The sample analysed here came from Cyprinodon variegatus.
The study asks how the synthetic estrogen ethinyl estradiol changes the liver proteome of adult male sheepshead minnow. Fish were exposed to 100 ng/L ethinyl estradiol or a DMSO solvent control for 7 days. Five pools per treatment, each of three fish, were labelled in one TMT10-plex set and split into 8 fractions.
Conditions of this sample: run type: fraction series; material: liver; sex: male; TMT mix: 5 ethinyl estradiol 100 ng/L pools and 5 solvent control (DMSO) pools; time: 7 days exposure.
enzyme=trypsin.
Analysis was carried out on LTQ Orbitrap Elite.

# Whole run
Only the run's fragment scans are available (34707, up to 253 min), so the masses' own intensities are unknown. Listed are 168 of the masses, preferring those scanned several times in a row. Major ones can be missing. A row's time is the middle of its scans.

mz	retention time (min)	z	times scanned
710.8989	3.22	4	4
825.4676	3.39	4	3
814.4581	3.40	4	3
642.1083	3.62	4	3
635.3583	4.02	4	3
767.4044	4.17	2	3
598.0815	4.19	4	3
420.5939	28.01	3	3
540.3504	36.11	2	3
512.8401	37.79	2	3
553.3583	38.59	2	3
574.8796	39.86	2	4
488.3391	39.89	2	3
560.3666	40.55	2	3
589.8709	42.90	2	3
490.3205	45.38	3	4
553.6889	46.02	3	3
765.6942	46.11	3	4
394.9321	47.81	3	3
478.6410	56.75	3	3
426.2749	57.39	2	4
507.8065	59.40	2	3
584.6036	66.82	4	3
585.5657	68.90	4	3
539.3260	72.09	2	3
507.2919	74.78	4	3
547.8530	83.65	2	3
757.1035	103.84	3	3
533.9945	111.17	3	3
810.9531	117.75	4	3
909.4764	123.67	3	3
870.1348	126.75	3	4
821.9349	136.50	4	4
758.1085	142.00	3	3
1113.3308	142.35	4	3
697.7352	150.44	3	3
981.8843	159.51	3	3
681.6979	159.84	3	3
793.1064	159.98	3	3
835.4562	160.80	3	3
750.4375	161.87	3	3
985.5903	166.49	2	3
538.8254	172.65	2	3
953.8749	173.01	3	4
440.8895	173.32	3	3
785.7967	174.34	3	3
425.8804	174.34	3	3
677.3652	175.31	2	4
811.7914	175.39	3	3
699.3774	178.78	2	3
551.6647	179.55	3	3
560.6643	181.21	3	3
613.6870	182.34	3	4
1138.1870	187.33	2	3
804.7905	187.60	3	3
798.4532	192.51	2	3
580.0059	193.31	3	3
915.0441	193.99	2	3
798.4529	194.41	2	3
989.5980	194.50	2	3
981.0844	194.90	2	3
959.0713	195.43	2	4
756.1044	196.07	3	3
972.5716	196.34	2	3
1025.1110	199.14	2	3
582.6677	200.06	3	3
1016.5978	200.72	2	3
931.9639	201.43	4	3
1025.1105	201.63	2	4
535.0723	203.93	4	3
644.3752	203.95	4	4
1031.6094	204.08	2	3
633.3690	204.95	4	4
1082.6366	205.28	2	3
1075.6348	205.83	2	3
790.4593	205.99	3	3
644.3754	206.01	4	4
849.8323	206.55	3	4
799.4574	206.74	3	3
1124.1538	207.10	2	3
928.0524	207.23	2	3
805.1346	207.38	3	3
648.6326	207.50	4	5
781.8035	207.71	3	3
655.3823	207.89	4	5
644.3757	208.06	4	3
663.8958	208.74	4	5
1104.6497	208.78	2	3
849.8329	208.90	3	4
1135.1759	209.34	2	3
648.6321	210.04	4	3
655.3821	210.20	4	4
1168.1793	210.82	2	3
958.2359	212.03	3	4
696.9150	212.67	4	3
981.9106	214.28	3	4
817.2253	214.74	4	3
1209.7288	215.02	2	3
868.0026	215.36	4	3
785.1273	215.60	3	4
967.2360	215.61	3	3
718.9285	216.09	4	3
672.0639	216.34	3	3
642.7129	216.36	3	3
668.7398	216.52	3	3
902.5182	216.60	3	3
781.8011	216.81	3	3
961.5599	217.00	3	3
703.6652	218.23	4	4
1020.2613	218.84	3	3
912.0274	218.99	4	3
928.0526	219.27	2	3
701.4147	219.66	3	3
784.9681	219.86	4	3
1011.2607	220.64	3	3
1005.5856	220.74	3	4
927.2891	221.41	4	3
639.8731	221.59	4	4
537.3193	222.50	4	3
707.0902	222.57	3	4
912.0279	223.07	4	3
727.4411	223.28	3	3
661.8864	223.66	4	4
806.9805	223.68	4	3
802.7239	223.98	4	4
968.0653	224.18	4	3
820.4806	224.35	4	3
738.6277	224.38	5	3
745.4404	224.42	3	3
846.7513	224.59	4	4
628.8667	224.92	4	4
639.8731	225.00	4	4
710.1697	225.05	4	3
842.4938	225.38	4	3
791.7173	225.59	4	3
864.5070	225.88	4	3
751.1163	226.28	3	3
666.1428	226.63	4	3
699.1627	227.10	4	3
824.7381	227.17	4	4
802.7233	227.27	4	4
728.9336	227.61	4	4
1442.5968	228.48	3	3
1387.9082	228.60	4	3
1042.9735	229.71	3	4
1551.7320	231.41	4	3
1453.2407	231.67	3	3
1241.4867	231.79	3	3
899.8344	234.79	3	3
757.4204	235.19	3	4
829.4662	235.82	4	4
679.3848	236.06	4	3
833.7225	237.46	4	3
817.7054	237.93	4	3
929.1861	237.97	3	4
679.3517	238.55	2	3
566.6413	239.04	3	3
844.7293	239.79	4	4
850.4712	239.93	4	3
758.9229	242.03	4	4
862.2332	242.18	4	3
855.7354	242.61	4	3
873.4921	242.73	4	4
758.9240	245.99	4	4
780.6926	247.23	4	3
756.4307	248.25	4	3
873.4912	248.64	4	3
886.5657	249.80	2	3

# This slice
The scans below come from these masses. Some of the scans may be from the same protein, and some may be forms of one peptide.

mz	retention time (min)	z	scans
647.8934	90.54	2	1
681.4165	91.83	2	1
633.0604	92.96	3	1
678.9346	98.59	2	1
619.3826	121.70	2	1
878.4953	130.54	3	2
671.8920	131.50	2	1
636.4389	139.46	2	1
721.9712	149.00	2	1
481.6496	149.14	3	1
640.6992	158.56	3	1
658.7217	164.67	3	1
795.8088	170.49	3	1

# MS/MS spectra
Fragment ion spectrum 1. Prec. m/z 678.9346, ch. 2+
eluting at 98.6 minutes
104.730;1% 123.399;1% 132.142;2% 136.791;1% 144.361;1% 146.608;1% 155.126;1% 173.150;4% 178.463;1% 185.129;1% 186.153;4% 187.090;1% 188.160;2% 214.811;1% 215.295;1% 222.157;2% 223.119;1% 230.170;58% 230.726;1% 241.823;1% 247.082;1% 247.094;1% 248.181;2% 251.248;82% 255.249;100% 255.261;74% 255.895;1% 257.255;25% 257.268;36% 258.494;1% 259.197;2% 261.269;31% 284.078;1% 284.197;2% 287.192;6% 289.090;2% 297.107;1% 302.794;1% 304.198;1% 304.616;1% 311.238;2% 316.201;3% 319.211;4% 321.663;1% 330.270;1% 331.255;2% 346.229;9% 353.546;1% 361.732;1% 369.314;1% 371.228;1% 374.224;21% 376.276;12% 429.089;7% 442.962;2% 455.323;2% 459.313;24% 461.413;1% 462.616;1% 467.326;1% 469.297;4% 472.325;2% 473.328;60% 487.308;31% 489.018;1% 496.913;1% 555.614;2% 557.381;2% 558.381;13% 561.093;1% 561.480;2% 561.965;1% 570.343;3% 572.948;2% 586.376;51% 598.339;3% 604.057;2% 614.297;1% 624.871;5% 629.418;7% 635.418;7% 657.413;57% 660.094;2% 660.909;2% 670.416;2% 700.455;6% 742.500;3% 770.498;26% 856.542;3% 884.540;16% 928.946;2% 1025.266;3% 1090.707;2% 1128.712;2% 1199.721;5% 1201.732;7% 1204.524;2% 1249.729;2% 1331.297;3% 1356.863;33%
Identified fragments: 376.276 = y(1), 473.328 = y(2), 700.455 = y(4), 287.192 = b(1), 374.224 = b(2), 487.308 = b(3), 586.376 = b(4), 657.413 = b(5), 770.498 = b(6), 884.540 = b(7), 570.343 = y(3)-NH3, 469.297 = b(3)-H2O, 259.197 = a(1), 346.229 = a(2), 459.313 = a(3), 558.381 = a(4), 629.418 = a(5), 742.500 = a(6), 856.542 = a(7), 670.416 = prec-NH3++, 1356.863 = prec, 284.197 = internal LVA, 371.228 = internal SLVA, 230.170 = cleaved tag
Possible sequences: {"[TMT6plex]-GSLVAINPK[TMT6plex]": 0.99}
Source protein: thiopurine S-methyltransferase (A0A3Q2DSM0)

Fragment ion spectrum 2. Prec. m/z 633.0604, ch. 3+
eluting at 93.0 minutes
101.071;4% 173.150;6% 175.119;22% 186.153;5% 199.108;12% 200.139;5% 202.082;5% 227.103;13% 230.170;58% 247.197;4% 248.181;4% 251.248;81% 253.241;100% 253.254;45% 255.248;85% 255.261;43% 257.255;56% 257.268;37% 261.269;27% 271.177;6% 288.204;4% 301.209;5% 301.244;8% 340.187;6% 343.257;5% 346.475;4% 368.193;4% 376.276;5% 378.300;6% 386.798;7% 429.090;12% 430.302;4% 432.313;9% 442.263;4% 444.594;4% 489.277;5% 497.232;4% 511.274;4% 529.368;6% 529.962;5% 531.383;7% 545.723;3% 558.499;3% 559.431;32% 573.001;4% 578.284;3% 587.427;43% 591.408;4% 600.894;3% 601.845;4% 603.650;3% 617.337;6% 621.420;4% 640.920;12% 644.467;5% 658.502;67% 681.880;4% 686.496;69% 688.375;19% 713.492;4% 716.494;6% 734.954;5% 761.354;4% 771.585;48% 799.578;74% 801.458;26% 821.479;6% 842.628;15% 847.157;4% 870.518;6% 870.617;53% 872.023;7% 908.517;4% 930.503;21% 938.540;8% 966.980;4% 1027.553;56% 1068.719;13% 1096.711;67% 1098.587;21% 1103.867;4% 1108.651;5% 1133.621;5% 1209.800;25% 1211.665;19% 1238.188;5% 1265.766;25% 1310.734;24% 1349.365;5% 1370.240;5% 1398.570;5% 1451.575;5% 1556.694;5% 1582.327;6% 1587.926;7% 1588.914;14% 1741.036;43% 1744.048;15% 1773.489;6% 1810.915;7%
Identified fragments: 175.119 = y(1), 288.204 = y(2), 489.277 = y(4), 617.337 = y(5), 688.375 = y(6), 801.458 = y(7), 930.503 = y(8), 1027.553 = y(9), 1098.587 = y(10), 1211.665 = y(11), 1310.734 = y(12), 587.427 = b(1), 686.496 = b(2), 799.578 = b(3), 870.617 = b(4), 1096.711 = b(6), 1209.800 = b(7), 640.920 = b(8)++, 271.177 = y(2)-NH3, 559.431 = a(1), 658.502 = a(2), 771.585 = a(3), 1068.719 = a(6), 199.108 = internal PE-CO, 202.082 = internal SN, 227.103 = internal PE, 340.187 = internal PEL, 101.071 = imm. Q, 230.170 = cleaved tag
Possible sequences: {"[TMT6plex]-K[TMT6plex]VLAPELAQSNIR": 0.99}
Source protein: Dehydrogenase/reductase (SDR family) member 4 (A0A3Q2DZ99)

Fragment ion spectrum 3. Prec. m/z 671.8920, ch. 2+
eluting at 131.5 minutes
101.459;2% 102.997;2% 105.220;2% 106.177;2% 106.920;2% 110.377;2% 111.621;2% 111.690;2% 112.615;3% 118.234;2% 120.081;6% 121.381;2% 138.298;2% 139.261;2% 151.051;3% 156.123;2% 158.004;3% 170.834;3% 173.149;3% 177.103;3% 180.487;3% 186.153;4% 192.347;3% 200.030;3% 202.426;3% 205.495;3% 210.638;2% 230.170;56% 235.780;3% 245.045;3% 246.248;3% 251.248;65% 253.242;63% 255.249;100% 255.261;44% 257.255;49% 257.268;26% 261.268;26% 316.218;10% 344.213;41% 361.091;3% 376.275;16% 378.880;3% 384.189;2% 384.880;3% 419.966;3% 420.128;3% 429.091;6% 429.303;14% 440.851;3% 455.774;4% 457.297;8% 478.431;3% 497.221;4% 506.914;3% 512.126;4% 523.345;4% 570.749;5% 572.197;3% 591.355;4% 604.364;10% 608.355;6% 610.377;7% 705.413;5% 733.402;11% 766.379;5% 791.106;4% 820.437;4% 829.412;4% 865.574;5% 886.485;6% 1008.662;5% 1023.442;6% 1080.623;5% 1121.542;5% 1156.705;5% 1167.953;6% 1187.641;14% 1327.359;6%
Identified fragments: 376.275 = y(1), 523.345 = y(2), 610.377 = y(3), 886.485 = y(5), 344.213 = b(1), 457.297 = b(2), 604.364 = b(3), 733.402 = b(4), 820.437 = b(5), 316.218 = a(1), 429.303 = a(2), 705.413 = a(4), 120.081 = imm. F, 230.170 = cleaved tag
Possible sequences: {"[TMT6plex]-NIFESFK[TMT6plex]": 0.98}
Source protein: Ubiquitin carboxyl-terminal hydrolase 7 (A0A3Q2DK18)

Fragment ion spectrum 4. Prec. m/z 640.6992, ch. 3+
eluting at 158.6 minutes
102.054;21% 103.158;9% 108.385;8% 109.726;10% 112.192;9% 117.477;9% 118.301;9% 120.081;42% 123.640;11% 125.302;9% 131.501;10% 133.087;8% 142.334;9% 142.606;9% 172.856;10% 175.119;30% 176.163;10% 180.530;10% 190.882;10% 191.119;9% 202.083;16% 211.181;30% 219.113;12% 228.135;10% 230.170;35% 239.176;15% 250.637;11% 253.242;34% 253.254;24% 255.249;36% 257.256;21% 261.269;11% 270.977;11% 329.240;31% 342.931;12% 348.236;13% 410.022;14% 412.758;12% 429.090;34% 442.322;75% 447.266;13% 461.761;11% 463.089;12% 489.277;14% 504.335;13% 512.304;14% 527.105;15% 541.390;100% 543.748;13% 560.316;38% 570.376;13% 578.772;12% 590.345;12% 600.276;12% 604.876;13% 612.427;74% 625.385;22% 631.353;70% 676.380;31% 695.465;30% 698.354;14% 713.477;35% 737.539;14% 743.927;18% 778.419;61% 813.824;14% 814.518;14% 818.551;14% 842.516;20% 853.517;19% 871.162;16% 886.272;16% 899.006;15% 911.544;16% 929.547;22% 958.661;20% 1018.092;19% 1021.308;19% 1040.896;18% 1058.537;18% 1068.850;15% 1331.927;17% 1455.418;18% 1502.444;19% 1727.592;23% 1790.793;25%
Identified fragments: 175.119 = y(1), 489.277 = y(4), 560.316 = y(5), 631.353 = y(6), 778.419 = y(7), 329.240 = b(1), 442.322 = b(2), 541.390 = b(3), 612.427 = b(4), 713.477 = b(5), 842.516 = b(6), 929.547 = b(7), 695.465 = b(5)-H2O, 911.544 = b(7)-H2O, 814.518 = a(6), 102.054 = imm. E, 120.081 = imm. F, 230.170 = cleaved tag
Possible sequences: {"[TMT6plex]-VLVATESNVFAALNSR": 0.99}
Source protein: ER membrane protein complex subunit 1 (A0A3Q2C949)

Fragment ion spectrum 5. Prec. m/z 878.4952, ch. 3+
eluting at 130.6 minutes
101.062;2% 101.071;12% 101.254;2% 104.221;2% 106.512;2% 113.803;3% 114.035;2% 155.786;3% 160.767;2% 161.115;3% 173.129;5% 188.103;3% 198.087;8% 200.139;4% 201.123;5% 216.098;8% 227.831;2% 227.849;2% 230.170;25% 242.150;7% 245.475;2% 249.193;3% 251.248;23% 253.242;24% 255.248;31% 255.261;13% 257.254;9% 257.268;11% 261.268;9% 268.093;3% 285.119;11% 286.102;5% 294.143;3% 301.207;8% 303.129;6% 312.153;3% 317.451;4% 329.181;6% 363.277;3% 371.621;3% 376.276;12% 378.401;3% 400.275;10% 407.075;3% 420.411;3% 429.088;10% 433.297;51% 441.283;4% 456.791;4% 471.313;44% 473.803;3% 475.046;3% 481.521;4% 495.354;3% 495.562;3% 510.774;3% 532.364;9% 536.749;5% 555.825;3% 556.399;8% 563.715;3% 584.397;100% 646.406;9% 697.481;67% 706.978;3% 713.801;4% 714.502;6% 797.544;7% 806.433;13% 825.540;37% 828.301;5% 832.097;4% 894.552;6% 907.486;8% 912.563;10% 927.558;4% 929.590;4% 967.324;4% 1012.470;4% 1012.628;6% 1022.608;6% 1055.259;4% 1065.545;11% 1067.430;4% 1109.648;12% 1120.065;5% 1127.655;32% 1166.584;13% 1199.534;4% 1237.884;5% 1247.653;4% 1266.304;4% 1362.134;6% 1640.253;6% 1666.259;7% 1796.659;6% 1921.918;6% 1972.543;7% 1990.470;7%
Identified fragments: 376.276 = y(1), 433.297 = y(2), 532.364 = y(3), 646.406 = y(4), 806.433 = y(5), 907.486 = y(6), 1065.545 = y(8), 301.207 = b(1), 400.275 = b(2), 471.313 = b(3), 584.397 = b(4), 697.481 = b(5), 825.540 = b(6), 912.563 = b(7), 1127.655 = b(9), 1247.653 = y(10)-H2O, 894.552 = b(7)-H2O, 1022.608 = b(8)-H2O, 1109.648 = b(9)-H2O, 556.399 = a(4), 797.544 = a(6), 173.129 = internal SI-CO, 188.103 = internal QS-CO, 198.087 = internal QS-H2O, 201.123 = internal SI, 216.098 = internal QS, 242.150 = internal LQ, 285.119 = internal SQS-H2O, 303.129 = internal SQS, 329.181 = internal LQS, 101.071 = imm. Q, 230.170 = cleaved tag
Possible sequences: {"[TMT6plex]-AVALLQSQSIQVTGTTC[Carbamidomethyl]NVGK[TMT6plex]": 0.99}
Source protein: Dehydrogenase/reductase (SDR family) member 4 (A0A3Q2DZ99)

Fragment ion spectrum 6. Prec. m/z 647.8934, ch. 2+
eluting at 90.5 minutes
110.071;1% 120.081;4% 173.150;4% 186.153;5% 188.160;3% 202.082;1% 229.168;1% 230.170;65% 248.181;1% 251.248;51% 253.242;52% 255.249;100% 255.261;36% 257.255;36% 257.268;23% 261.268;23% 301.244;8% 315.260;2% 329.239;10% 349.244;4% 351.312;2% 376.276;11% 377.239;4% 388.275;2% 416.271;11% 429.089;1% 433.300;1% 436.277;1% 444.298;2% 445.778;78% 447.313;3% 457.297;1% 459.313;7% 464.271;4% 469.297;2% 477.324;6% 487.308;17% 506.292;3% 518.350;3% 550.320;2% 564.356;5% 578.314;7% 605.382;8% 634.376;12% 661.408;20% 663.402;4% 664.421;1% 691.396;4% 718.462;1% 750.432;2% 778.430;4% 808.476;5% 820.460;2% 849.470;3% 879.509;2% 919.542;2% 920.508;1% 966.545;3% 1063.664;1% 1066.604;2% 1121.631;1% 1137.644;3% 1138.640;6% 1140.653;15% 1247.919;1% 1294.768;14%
Identified fragments: 376.276 = y(1), 477.324 = y(2), 564.356 = y(3), 661.408 = y(4), 808.476 = y(5), 879.509 = y(6), 966.545 = y(7), 329.239 = b(1), 416.271 = b(2), 487.308 = b(3), 634.376 = b(4), 469.297 = b(3)-H2O, 301.244 = a(1), 388.275 = a(2), 459.313 = a(3), 120.081 = imm. F, 230.170 = cleaved tag
Possible sequences: {"[TMT6plex]-VSAFPSTK[TMT6plex]": 0.99}
Source protein: ER membrane protein complex subunit 1 (A0A3Q2C949)
Likely also present: [TMT6plex]-FSNISAAK[TMT6plex], 2+, precursor 648.39. Ions: 447.313 = y(2), 464.271 = b(2), 518.350 = y(3), 578.314 = b(3), 605.382 = y(4), 691.396 = b(4), 718.462 = y(5), 778.430 = b(5), 849.470 = b(6), 919.542 = y(7), 920.508 = b(7)

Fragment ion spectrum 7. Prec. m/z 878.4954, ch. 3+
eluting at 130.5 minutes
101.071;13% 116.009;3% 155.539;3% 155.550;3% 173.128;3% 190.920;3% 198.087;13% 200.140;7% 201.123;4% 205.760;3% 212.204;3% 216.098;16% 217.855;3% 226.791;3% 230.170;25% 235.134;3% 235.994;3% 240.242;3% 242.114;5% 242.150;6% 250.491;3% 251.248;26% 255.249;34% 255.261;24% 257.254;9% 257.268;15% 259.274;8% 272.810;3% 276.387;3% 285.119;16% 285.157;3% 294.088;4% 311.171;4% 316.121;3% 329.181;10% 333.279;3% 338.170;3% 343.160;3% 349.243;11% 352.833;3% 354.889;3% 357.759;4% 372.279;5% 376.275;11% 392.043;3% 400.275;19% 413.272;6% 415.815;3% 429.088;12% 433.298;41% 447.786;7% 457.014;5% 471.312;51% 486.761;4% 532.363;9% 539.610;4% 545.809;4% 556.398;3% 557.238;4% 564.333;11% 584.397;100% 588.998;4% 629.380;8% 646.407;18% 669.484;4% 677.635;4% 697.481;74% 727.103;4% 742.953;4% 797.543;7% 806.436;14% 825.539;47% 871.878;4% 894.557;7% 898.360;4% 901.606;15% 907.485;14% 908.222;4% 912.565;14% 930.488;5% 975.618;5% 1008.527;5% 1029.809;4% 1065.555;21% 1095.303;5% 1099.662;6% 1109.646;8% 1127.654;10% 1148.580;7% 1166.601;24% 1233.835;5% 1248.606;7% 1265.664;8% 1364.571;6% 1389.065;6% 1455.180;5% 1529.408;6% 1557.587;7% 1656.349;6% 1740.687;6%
Same precursor as scan 5 and at about the same time. Recurring here: that scan's b(9), y(1), y(2), y(3), y(4), y(5), y(6) and y(8).
Identified fragments: 376.275 = y(1), 433.298 = y(2), 532.363 = y(3), 646.407 = y(4), 806.436 = y(5), 907.485 = y(6), 1008.527 = y(7), 1065.555 = y(8), 1166.601 = y(9), 1265.664 = y(10), 400.275 = b(2), 471.312 = b(3), 584.397 = b(4), 697.481 = b(5), 825.539 = b(6), 912.565 = b(7), 1127.654 = b(9), 629.380 = y(4)-NH3, 1148.580 = y(9)-H2O, 894.557 = b(7)-H2O, 1109.646 = b(9)-H2O, 372.279 = a(2), 556.398 = a(4), 669.484 = a(5), 797.543 = a(6), 1099.662 = a(9), 173.128 = internal SI-CO, 198.087 = internal QS-H2O, 201.123 = internal SI, 216.098 = internal QS, 242.150 = internal LQ, 311.171 = internal LQS-H2O, 329.181 = internal LQS, 101.071 = imm. Q, 230.170 = cleaved tag
Possible sequences: {"[TMT6plex]-AVALLQSQSIQVTGTTC[Carbamidomethyl]NVGK[TMT6plex]": 0.99}
Source protein: Dehydrogenase/reductase (SDR family) member 4 (A0A3Q2DZ99)

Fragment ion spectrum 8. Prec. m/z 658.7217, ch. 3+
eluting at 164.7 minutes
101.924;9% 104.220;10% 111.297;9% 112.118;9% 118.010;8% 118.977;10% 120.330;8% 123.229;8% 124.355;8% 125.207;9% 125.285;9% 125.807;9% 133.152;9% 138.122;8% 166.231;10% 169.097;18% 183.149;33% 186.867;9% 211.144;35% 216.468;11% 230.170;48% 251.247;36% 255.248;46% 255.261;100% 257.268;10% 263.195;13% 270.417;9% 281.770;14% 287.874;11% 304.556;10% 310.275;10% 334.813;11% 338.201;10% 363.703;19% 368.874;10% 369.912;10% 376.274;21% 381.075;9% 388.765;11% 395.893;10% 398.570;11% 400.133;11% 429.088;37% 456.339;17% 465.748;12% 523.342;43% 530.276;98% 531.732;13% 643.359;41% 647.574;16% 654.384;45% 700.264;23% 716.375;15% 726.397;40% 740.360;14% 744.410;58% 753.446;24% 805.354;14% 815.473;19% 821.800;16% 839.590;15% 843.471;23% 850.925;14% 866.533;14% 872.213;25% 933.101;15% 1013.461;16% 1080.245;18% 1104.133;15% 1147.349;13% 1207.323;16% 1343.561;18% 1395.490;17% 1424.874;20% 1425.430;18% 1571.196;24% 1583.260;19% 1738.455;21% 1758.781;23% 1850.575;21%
Identified fragments: 376.274 = y(1), 523.342 = y(2), 654.384 = y(3), 753.446 = y(4), 866.533 = y(5), 530.276 = b(3), 643.359 = b(4), 744.410 = b(5), 843.471 = b(6), 726.397 = b(5)-H2O, 230.170 = cleaved tag
Possible sequences: {"[TMT6plex]-GQDITVPAPLVMFK[TMT6plex]": 0.99}
Source protein: a variant or close relative of Creatine kinase U-type, mitochondrial (A0A3Q2DYS4)

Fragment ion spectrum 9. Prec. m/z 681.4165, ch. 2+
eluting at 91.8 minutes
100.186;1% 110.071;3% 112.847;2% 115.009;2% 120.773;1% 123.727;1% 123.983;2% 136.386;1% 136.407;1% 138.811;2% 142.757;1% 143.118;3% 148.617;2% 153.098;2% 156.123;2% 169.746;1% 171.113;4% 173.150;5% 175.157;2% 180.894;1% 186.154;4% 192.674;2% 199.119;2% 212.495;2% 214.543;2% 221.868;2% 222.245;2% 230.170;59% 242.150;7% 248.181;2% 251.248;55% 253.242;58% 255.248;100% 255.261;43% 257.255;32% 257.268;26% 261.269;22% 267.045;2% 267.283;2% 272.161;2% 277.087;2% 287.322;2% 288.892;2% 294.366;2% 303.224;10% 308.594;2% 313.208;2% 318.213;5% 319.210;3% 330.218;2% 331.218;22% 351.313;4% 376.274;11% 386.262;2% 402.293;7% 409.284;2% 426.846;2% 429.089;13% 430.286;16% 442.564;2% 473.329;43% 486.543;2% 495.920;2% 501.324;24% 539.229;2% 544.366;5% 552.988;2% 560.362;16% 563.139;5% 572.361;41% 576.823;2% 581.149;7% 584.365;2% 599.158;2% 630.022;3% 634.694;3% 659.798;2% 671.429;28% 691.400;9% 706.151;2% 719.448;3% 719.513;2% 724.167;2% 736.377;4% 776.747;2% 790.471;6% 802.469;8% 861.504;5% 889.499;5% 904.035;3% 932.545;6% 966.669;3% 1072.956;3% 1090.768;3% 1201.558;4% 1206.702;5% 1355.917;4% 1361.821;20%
Identified fragments: 376.274 = y(1), 473.329 = y(2), 560.362 = y(3), 691.400 = y(4), 790.471 = y(5), 861.504 = y(6), 932.545 = y(7), 331.218 = b(1), 430.286 = b(2), 501.324 = b(3), 572.361 = b(4), 671.429 = b(5), 802.469 = b(6), 889.499 = b(7), 303.224 = a(1), 402.293 = a(2), 544.366 = a(4), 1361.821 = prec, 242.150 = internal VAA, 230.170 = cleaved tag
Possible sequences: {"[TMT6plex]-TVAAVMSPK[TMT6plex]": 0.99}
Source protein: ER membrane protein complex subunit 1 (A0A3Q2C949)

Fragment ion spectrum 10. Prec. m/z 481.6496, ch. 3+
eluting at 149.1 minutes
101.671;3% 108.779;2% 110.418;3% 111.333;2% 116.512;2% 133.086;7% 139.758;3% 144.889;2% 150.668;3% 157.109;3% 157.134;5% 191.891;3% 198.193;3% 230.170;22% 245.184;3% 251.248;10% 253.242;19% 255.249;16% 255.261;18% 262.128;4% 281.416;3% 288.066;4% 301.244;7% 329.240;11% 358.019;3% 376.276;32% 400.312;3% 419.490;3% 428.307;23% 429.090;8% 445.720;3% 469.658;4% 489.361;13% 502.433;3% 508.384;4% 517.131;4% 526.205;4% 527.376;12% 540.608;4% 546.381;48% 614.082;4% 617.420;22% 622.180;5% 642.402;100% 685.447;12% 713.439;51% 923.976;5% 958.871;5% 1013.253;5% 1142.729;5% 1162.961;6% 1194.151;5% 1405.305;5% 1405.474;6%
Identified fragments: 376.276 = y(1), 489.361 = y(2), 245.184 = y(2)++, 546.381 = y(3), 617.420 = y(4), 329.240 = b(1), 428.307 = b(2), 527.376 = b(3), 642.402 = b(4), 713.439 = b(5), 301.244 = a(1), 400.312 = a(2), 685.447 = a(5), 230.170 = cleaved tag
Possible sequences: {"[TMT6plex]-VVVDALAGLK[TMT6plex]": 0.99}
Source protein: Creatine kinase U-type, mitochondrial (A0A3Q2DYS4)

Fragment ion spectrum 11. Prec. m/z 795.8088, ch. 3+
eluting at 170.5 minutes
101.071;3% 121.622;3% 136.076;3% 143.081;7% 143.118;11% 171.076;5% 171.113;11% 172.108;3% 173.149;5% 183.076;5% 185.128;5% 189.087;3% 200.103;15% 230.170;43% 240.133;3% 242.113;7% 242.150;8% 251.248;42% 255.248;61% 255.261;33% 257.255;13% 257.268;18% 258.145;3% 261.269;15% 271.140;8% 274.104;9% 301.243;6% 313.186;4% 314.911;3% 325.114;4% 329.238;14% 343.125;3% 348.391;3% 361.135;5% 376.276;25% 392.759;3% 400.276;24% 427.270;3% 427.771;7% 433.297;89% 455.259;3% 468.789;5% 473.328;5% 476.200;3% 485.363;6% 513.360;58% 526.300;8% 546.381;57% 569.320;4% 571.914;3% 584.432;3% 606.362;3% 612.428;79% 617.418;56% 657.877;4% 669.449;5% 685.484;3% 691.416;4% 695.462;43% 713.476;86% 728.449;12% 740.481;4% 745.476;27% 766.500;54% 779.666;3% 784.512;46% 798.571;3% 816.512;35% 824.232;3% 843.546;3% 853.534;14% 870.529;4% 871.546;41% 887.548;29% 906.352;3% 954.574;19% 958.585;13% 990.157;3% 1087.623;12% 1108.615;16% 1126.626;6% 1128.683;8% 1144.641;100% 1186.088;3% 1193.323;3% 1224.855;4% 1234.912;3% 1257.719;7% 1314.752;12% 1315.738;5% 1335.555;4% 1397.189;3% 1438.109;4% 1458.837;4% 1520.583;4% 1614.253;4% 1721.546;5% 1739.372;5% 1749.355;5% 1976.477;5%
Identified fragments: 376.276 = y(1), 433.297 = y(2), 546.381 = y(3), 617.418 = y(4), 745.476 = y(5), 816.512 = y(6), 887.548 = y(7), 958.585 = y(8), 1128.683 = y(10), 329.238 = b(1), 400.276 = b(2), 513.360 = b(3), 612.428 = b(4), 713.476 = b(5), 784.512 = b(6), 871.546 = b(7), 1087.623 = b(9), 1144.641 = b(10), 1257.719 = b(11), 1314.752 = b(12), 728.449 = y(5)-NH3, 870.529 = y(7)-NH3, 695.462 = b(5)-H2O, 766.500 = b(6)-H2O, 853.534 = b(7)-H2O, 954.574 = b(8)-H2O, 1126.626 = b(10)-H2O, 301.243 = a(1), 485.363 = a(3), 584.432 = a(4), 685.484 = a(5), 843.546 = a(7), 143.081 = internal AA, 143.118 = internal GI-CO, 171.076 = internal ST-H2O, 171.113 = internal GI, 172.108 = internal AQ-CO, 185.128 = internal AI, 189.087 = internal ST, 200.103 = internal AQ, 242.150 = internal GLA, 271.140 = internal AAQ, 274.104 = internal TDG, 313.186 = internal QAL, 361.135 = internal STDG, 101.071 = imm. Q, 230.170 = cleaved tag
Possible sequences: {"[TMT6plex]-VAIVTASTDGIGLAAAQALGK[TMT6plex]": 0.99}
Source protein: Dehydrogenase/reductase (SDR family) member 4 (A0A3Q2DZ99)

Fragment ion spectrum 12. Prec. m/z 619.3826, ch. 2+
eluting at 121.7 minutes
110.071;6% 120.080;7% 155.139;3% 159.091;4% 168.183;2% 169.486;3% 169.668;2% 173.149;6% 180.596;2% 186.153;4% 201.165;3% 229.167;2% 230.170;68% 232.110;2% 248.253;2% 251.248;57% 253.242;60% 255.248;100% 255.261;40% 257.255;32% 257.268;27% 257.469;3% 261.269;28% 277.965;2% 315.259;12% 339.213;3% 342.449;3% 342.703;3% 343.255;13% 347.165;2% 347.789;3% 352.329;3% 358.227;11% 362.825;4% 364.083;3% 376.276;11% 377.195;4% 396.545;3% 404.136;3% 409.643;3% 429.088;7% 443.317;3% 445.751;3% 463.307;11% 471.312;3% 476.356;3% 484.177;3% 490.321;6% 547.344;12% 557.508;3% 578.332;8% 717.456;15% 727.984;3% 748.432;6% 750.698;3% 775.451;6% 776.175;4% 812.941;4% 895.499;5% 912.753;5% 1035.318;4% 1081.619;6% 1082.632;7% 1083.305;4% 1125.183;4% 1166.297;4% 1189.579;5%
Identified fragments: 376.276 = y(1), 463.307 = y(2), 578.332 = y(3), 748.432 = y(5), 895.499 = y(6), 343.255 = b(1), 490.321 = b(2), 547.344 = b(3), 775.451 = b(5), 315.259 = a(1), 120.080 = imm. F, 230.170 = cleaved tag
Possible sequences: {"[TMT6plex]-LFGIDSK[TMT6plex]": 0.90}
Source protein: ER membrane protein complex subunit 1 (A0A3Q2C949)

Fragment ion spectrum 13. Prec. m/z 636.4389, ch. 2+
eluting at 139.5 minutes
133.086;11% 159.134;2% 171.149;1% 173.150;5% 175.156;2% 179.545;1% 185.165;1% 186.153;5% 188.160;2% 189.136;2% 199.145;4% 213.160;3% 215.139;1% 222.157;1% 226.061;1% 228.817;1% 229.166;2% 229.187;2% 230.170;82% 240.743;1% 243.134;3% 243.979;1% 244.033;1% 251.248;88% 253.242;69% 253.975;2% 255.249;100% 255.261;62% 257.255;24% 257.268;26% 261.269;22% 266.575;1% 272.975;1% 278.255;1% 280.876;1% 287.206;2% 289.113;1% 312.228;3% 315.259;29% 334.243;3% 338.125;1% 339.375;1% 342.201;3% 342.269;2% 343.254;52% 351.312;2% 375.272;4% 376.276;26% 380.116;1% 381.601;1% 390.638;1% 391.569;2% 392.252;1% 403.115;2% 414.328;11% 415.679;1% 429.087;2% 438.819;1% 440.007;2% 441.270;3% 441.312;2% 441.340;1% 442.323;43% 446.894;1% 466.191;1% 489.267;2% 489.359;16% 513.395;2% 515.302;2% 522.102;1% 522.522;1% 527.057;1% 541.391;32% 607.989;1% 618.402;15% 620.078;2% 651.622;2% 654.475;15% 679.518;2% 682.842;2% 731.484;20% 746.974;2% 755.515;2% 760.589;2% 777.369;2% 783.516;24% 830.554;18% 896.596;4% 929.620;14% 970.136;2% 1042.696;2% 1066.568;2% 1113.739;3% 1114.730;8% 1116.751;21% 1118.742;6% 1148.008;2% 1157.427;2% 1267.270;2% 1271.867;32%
Identified fragments: 376.276 = y(1), 489.359 = y(2), 618.402 = y(3), 731.484 = y(4), 830.554 = y(5), 929.620 = y(6), 343.254 = b(1), 442.323 = b(2), 541.391 = b(3), 654.475 = b(4), 783.516 = b(5), 896.596 = b(6), 315.259 = a(1), 414.328 = a(2), 513.395 = a(3), 1271.867 = prec, 312.228 = internal VVL, 342.201 = internal VLE, 441.270 = internal VVLE, 230.170 = cleaved tag
Possible sequences: {"[TMT6plex]-LVVLEIK[TMT6plex]": 0.99}
Source protein: Cofilin-2-like (A0A3Q2D7M3)

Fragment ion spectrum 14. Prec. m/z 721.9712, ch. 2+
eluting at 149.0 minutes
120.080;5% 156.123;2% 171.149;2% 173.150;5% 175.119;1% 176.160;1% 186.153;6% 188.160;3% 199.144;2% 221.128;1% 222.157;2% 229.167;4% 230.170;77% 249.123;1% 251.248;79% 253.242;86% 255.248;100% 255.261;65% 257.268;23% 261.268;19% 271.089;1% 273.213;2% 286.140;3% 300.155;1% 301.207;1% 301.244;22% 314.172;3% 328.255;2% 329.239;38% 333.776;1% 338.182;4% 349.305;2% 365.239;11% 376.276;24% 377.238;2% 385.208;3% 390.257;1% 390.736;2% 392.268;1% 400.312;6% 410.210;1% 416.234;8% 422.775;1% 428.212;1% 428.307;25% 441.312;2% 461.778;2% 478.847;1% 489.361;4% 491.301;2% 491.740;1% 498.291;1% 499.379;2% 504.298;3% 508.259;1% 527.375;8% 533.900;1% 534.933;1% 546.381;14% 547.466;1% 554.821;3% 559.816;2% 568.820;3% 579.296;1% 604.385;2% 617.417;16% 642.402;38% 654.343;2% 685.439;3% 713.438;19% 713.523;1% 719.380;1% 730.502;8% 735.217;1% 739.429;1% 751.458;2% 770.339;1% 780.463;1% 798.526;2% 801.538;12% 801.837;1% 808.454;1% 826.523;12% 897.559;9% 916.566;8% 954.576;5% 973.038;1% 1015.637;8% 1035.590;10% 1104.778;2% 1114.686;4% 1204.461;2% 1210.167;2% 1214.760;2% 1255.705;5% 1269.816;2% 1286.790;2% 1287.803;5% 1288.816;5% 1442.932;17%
The same neutral mass as scan 10, in a different charge state and at about the same time. Recurring here: that scan's b(2), b(3), b(4), b(5), y(1), y(2), y(3) and y(4).
Identified fragments: 376.276 = y(1), 489.361 = y(2), 546.381 = y(3), 617.417 = y(4), 730.502 = y(5), 801.538 = y(6), 916.566 = y(7), 1015.637 = y(8), 329.239 = b(1), 428.307 = b(2), 527.375 = b(3), 642.402 = b(4), 713.438 = b(5), 826.523 = b(6), 897.559 = b(7), 954.576 = b(8), 301.244 = a(1), 400.312 = a(2), 499.379 = a(3), 685.439 = a(5), 798.526 = a(6), 1442.932 = prec, 286.140 = internal VDA, 300.155 = internal DAL, 314.172 = internal VVD, 385.208 = internal VVDA, 230.170 = cleaved tag
Possible sequences: {"[TMT6plex]-VVVDALAGLK[TMT6plex]": 0.99}
Source protein: Creatine kinase U-type, mitochondrial (A0A3Q2DYS4)

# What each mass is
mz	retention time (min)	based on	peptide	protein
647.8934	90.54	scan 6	[TMT6plex]-VSAFPSTK[TMT6plex]	ER membrane protein complex subunit 1 (A0A3Q2C949)
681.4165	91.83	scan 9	[TMT6plex]-TVAAVMSPK[TMT6plex]	ER membrane protein complex subunit 1 (A0A3Q2C949)
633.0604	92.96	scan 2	[TMT6plex]-K[TMT6plex]VLAPELAQSNIR	Dehydrogenase/reductase (SDR family) member 4 (A0A3Q2DZ99)
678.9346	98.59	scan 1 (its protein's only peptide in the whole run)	[TMT6plex]-GSLVAINPK[TMT6plex]	thiopurine S-methyltransferase (A0A3Q2DSM0) (rests on one peptide)
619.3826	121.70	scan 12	[TMT6plex]-LFGIDSK[TMT6plex]	ER membrane protein complex subunit 1 (A0A3Q2C949)
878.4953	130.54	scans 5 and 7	[TMT6plex]-AVALLQSQSIQVTGTTC[Carbamidomethyl]NVGK[TMT6plex]	Dehydrogenase/reductase (SDR family) member 4 (A0A3Q2DZ99)
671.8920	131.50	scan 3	[TMT6plex]-NIFESFK[TMT6plex]	Ubiquitin carboxyl-terminal hydrolase 7 (A0A3Q2DK18)
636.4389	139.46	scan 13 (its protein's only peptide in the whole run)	[TMT6plex]-LVVLEIK[TMT6plex]	Cofilin-2-like (A0A3Q2D7M3) (rests on one peptide)
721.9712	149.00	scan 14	[TMT6plex]-VVVDALAGLK[TMT6plex]	Creatine kinase U-type, mitochondrial (A0A3Q2DYS4)
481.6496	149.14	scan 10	[TMT6plex]-VVVDALAGLK[TMT6plex]	Creatine kinase U-type, mitochondrial (A0A3Q2DYS4)
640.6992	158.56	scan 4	[TMT6plex]-VLVATESNVFAALNSR	ER membrane protein complex subunit 1 (A0A3Q2C949)
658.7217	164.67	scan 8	[TMT6plex]-GQDITVPAPLVMFK[TMT6plex]	a variant or close relative of Creatine kinase U-type, mitochondrial (A0A3Q2DYS4)
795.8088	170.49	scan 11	[TMT6plex]-VAIVTASTDGIGLAAAQALGK[TMT6plex]	Dehydrogenase/reductase (SDR family) member 4 (A0A3Q2DZ99)

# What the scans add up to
- Scans 2, 5, 7 and 11: 3 peptides of Dehydrogenase/reductase (SDR family) member 4 (A0A3Q2DZ99). These scans cover residues 34-54, 72-92 and 194-206 of its 278 residues.
- Scans 4, 6, 9 and 12: 4 peptides of ER membrane protein complex subunit 1 (A0A3Q2C949). These scans cover residues 54-69, 331-339, 526-532 and 625-632 of its 969 residues.
- Scans 8, 10 and 14: 2 peptides of Creatine kinase U-type, mitochondrial (A0A3Q2DYS4) or of its close relatives.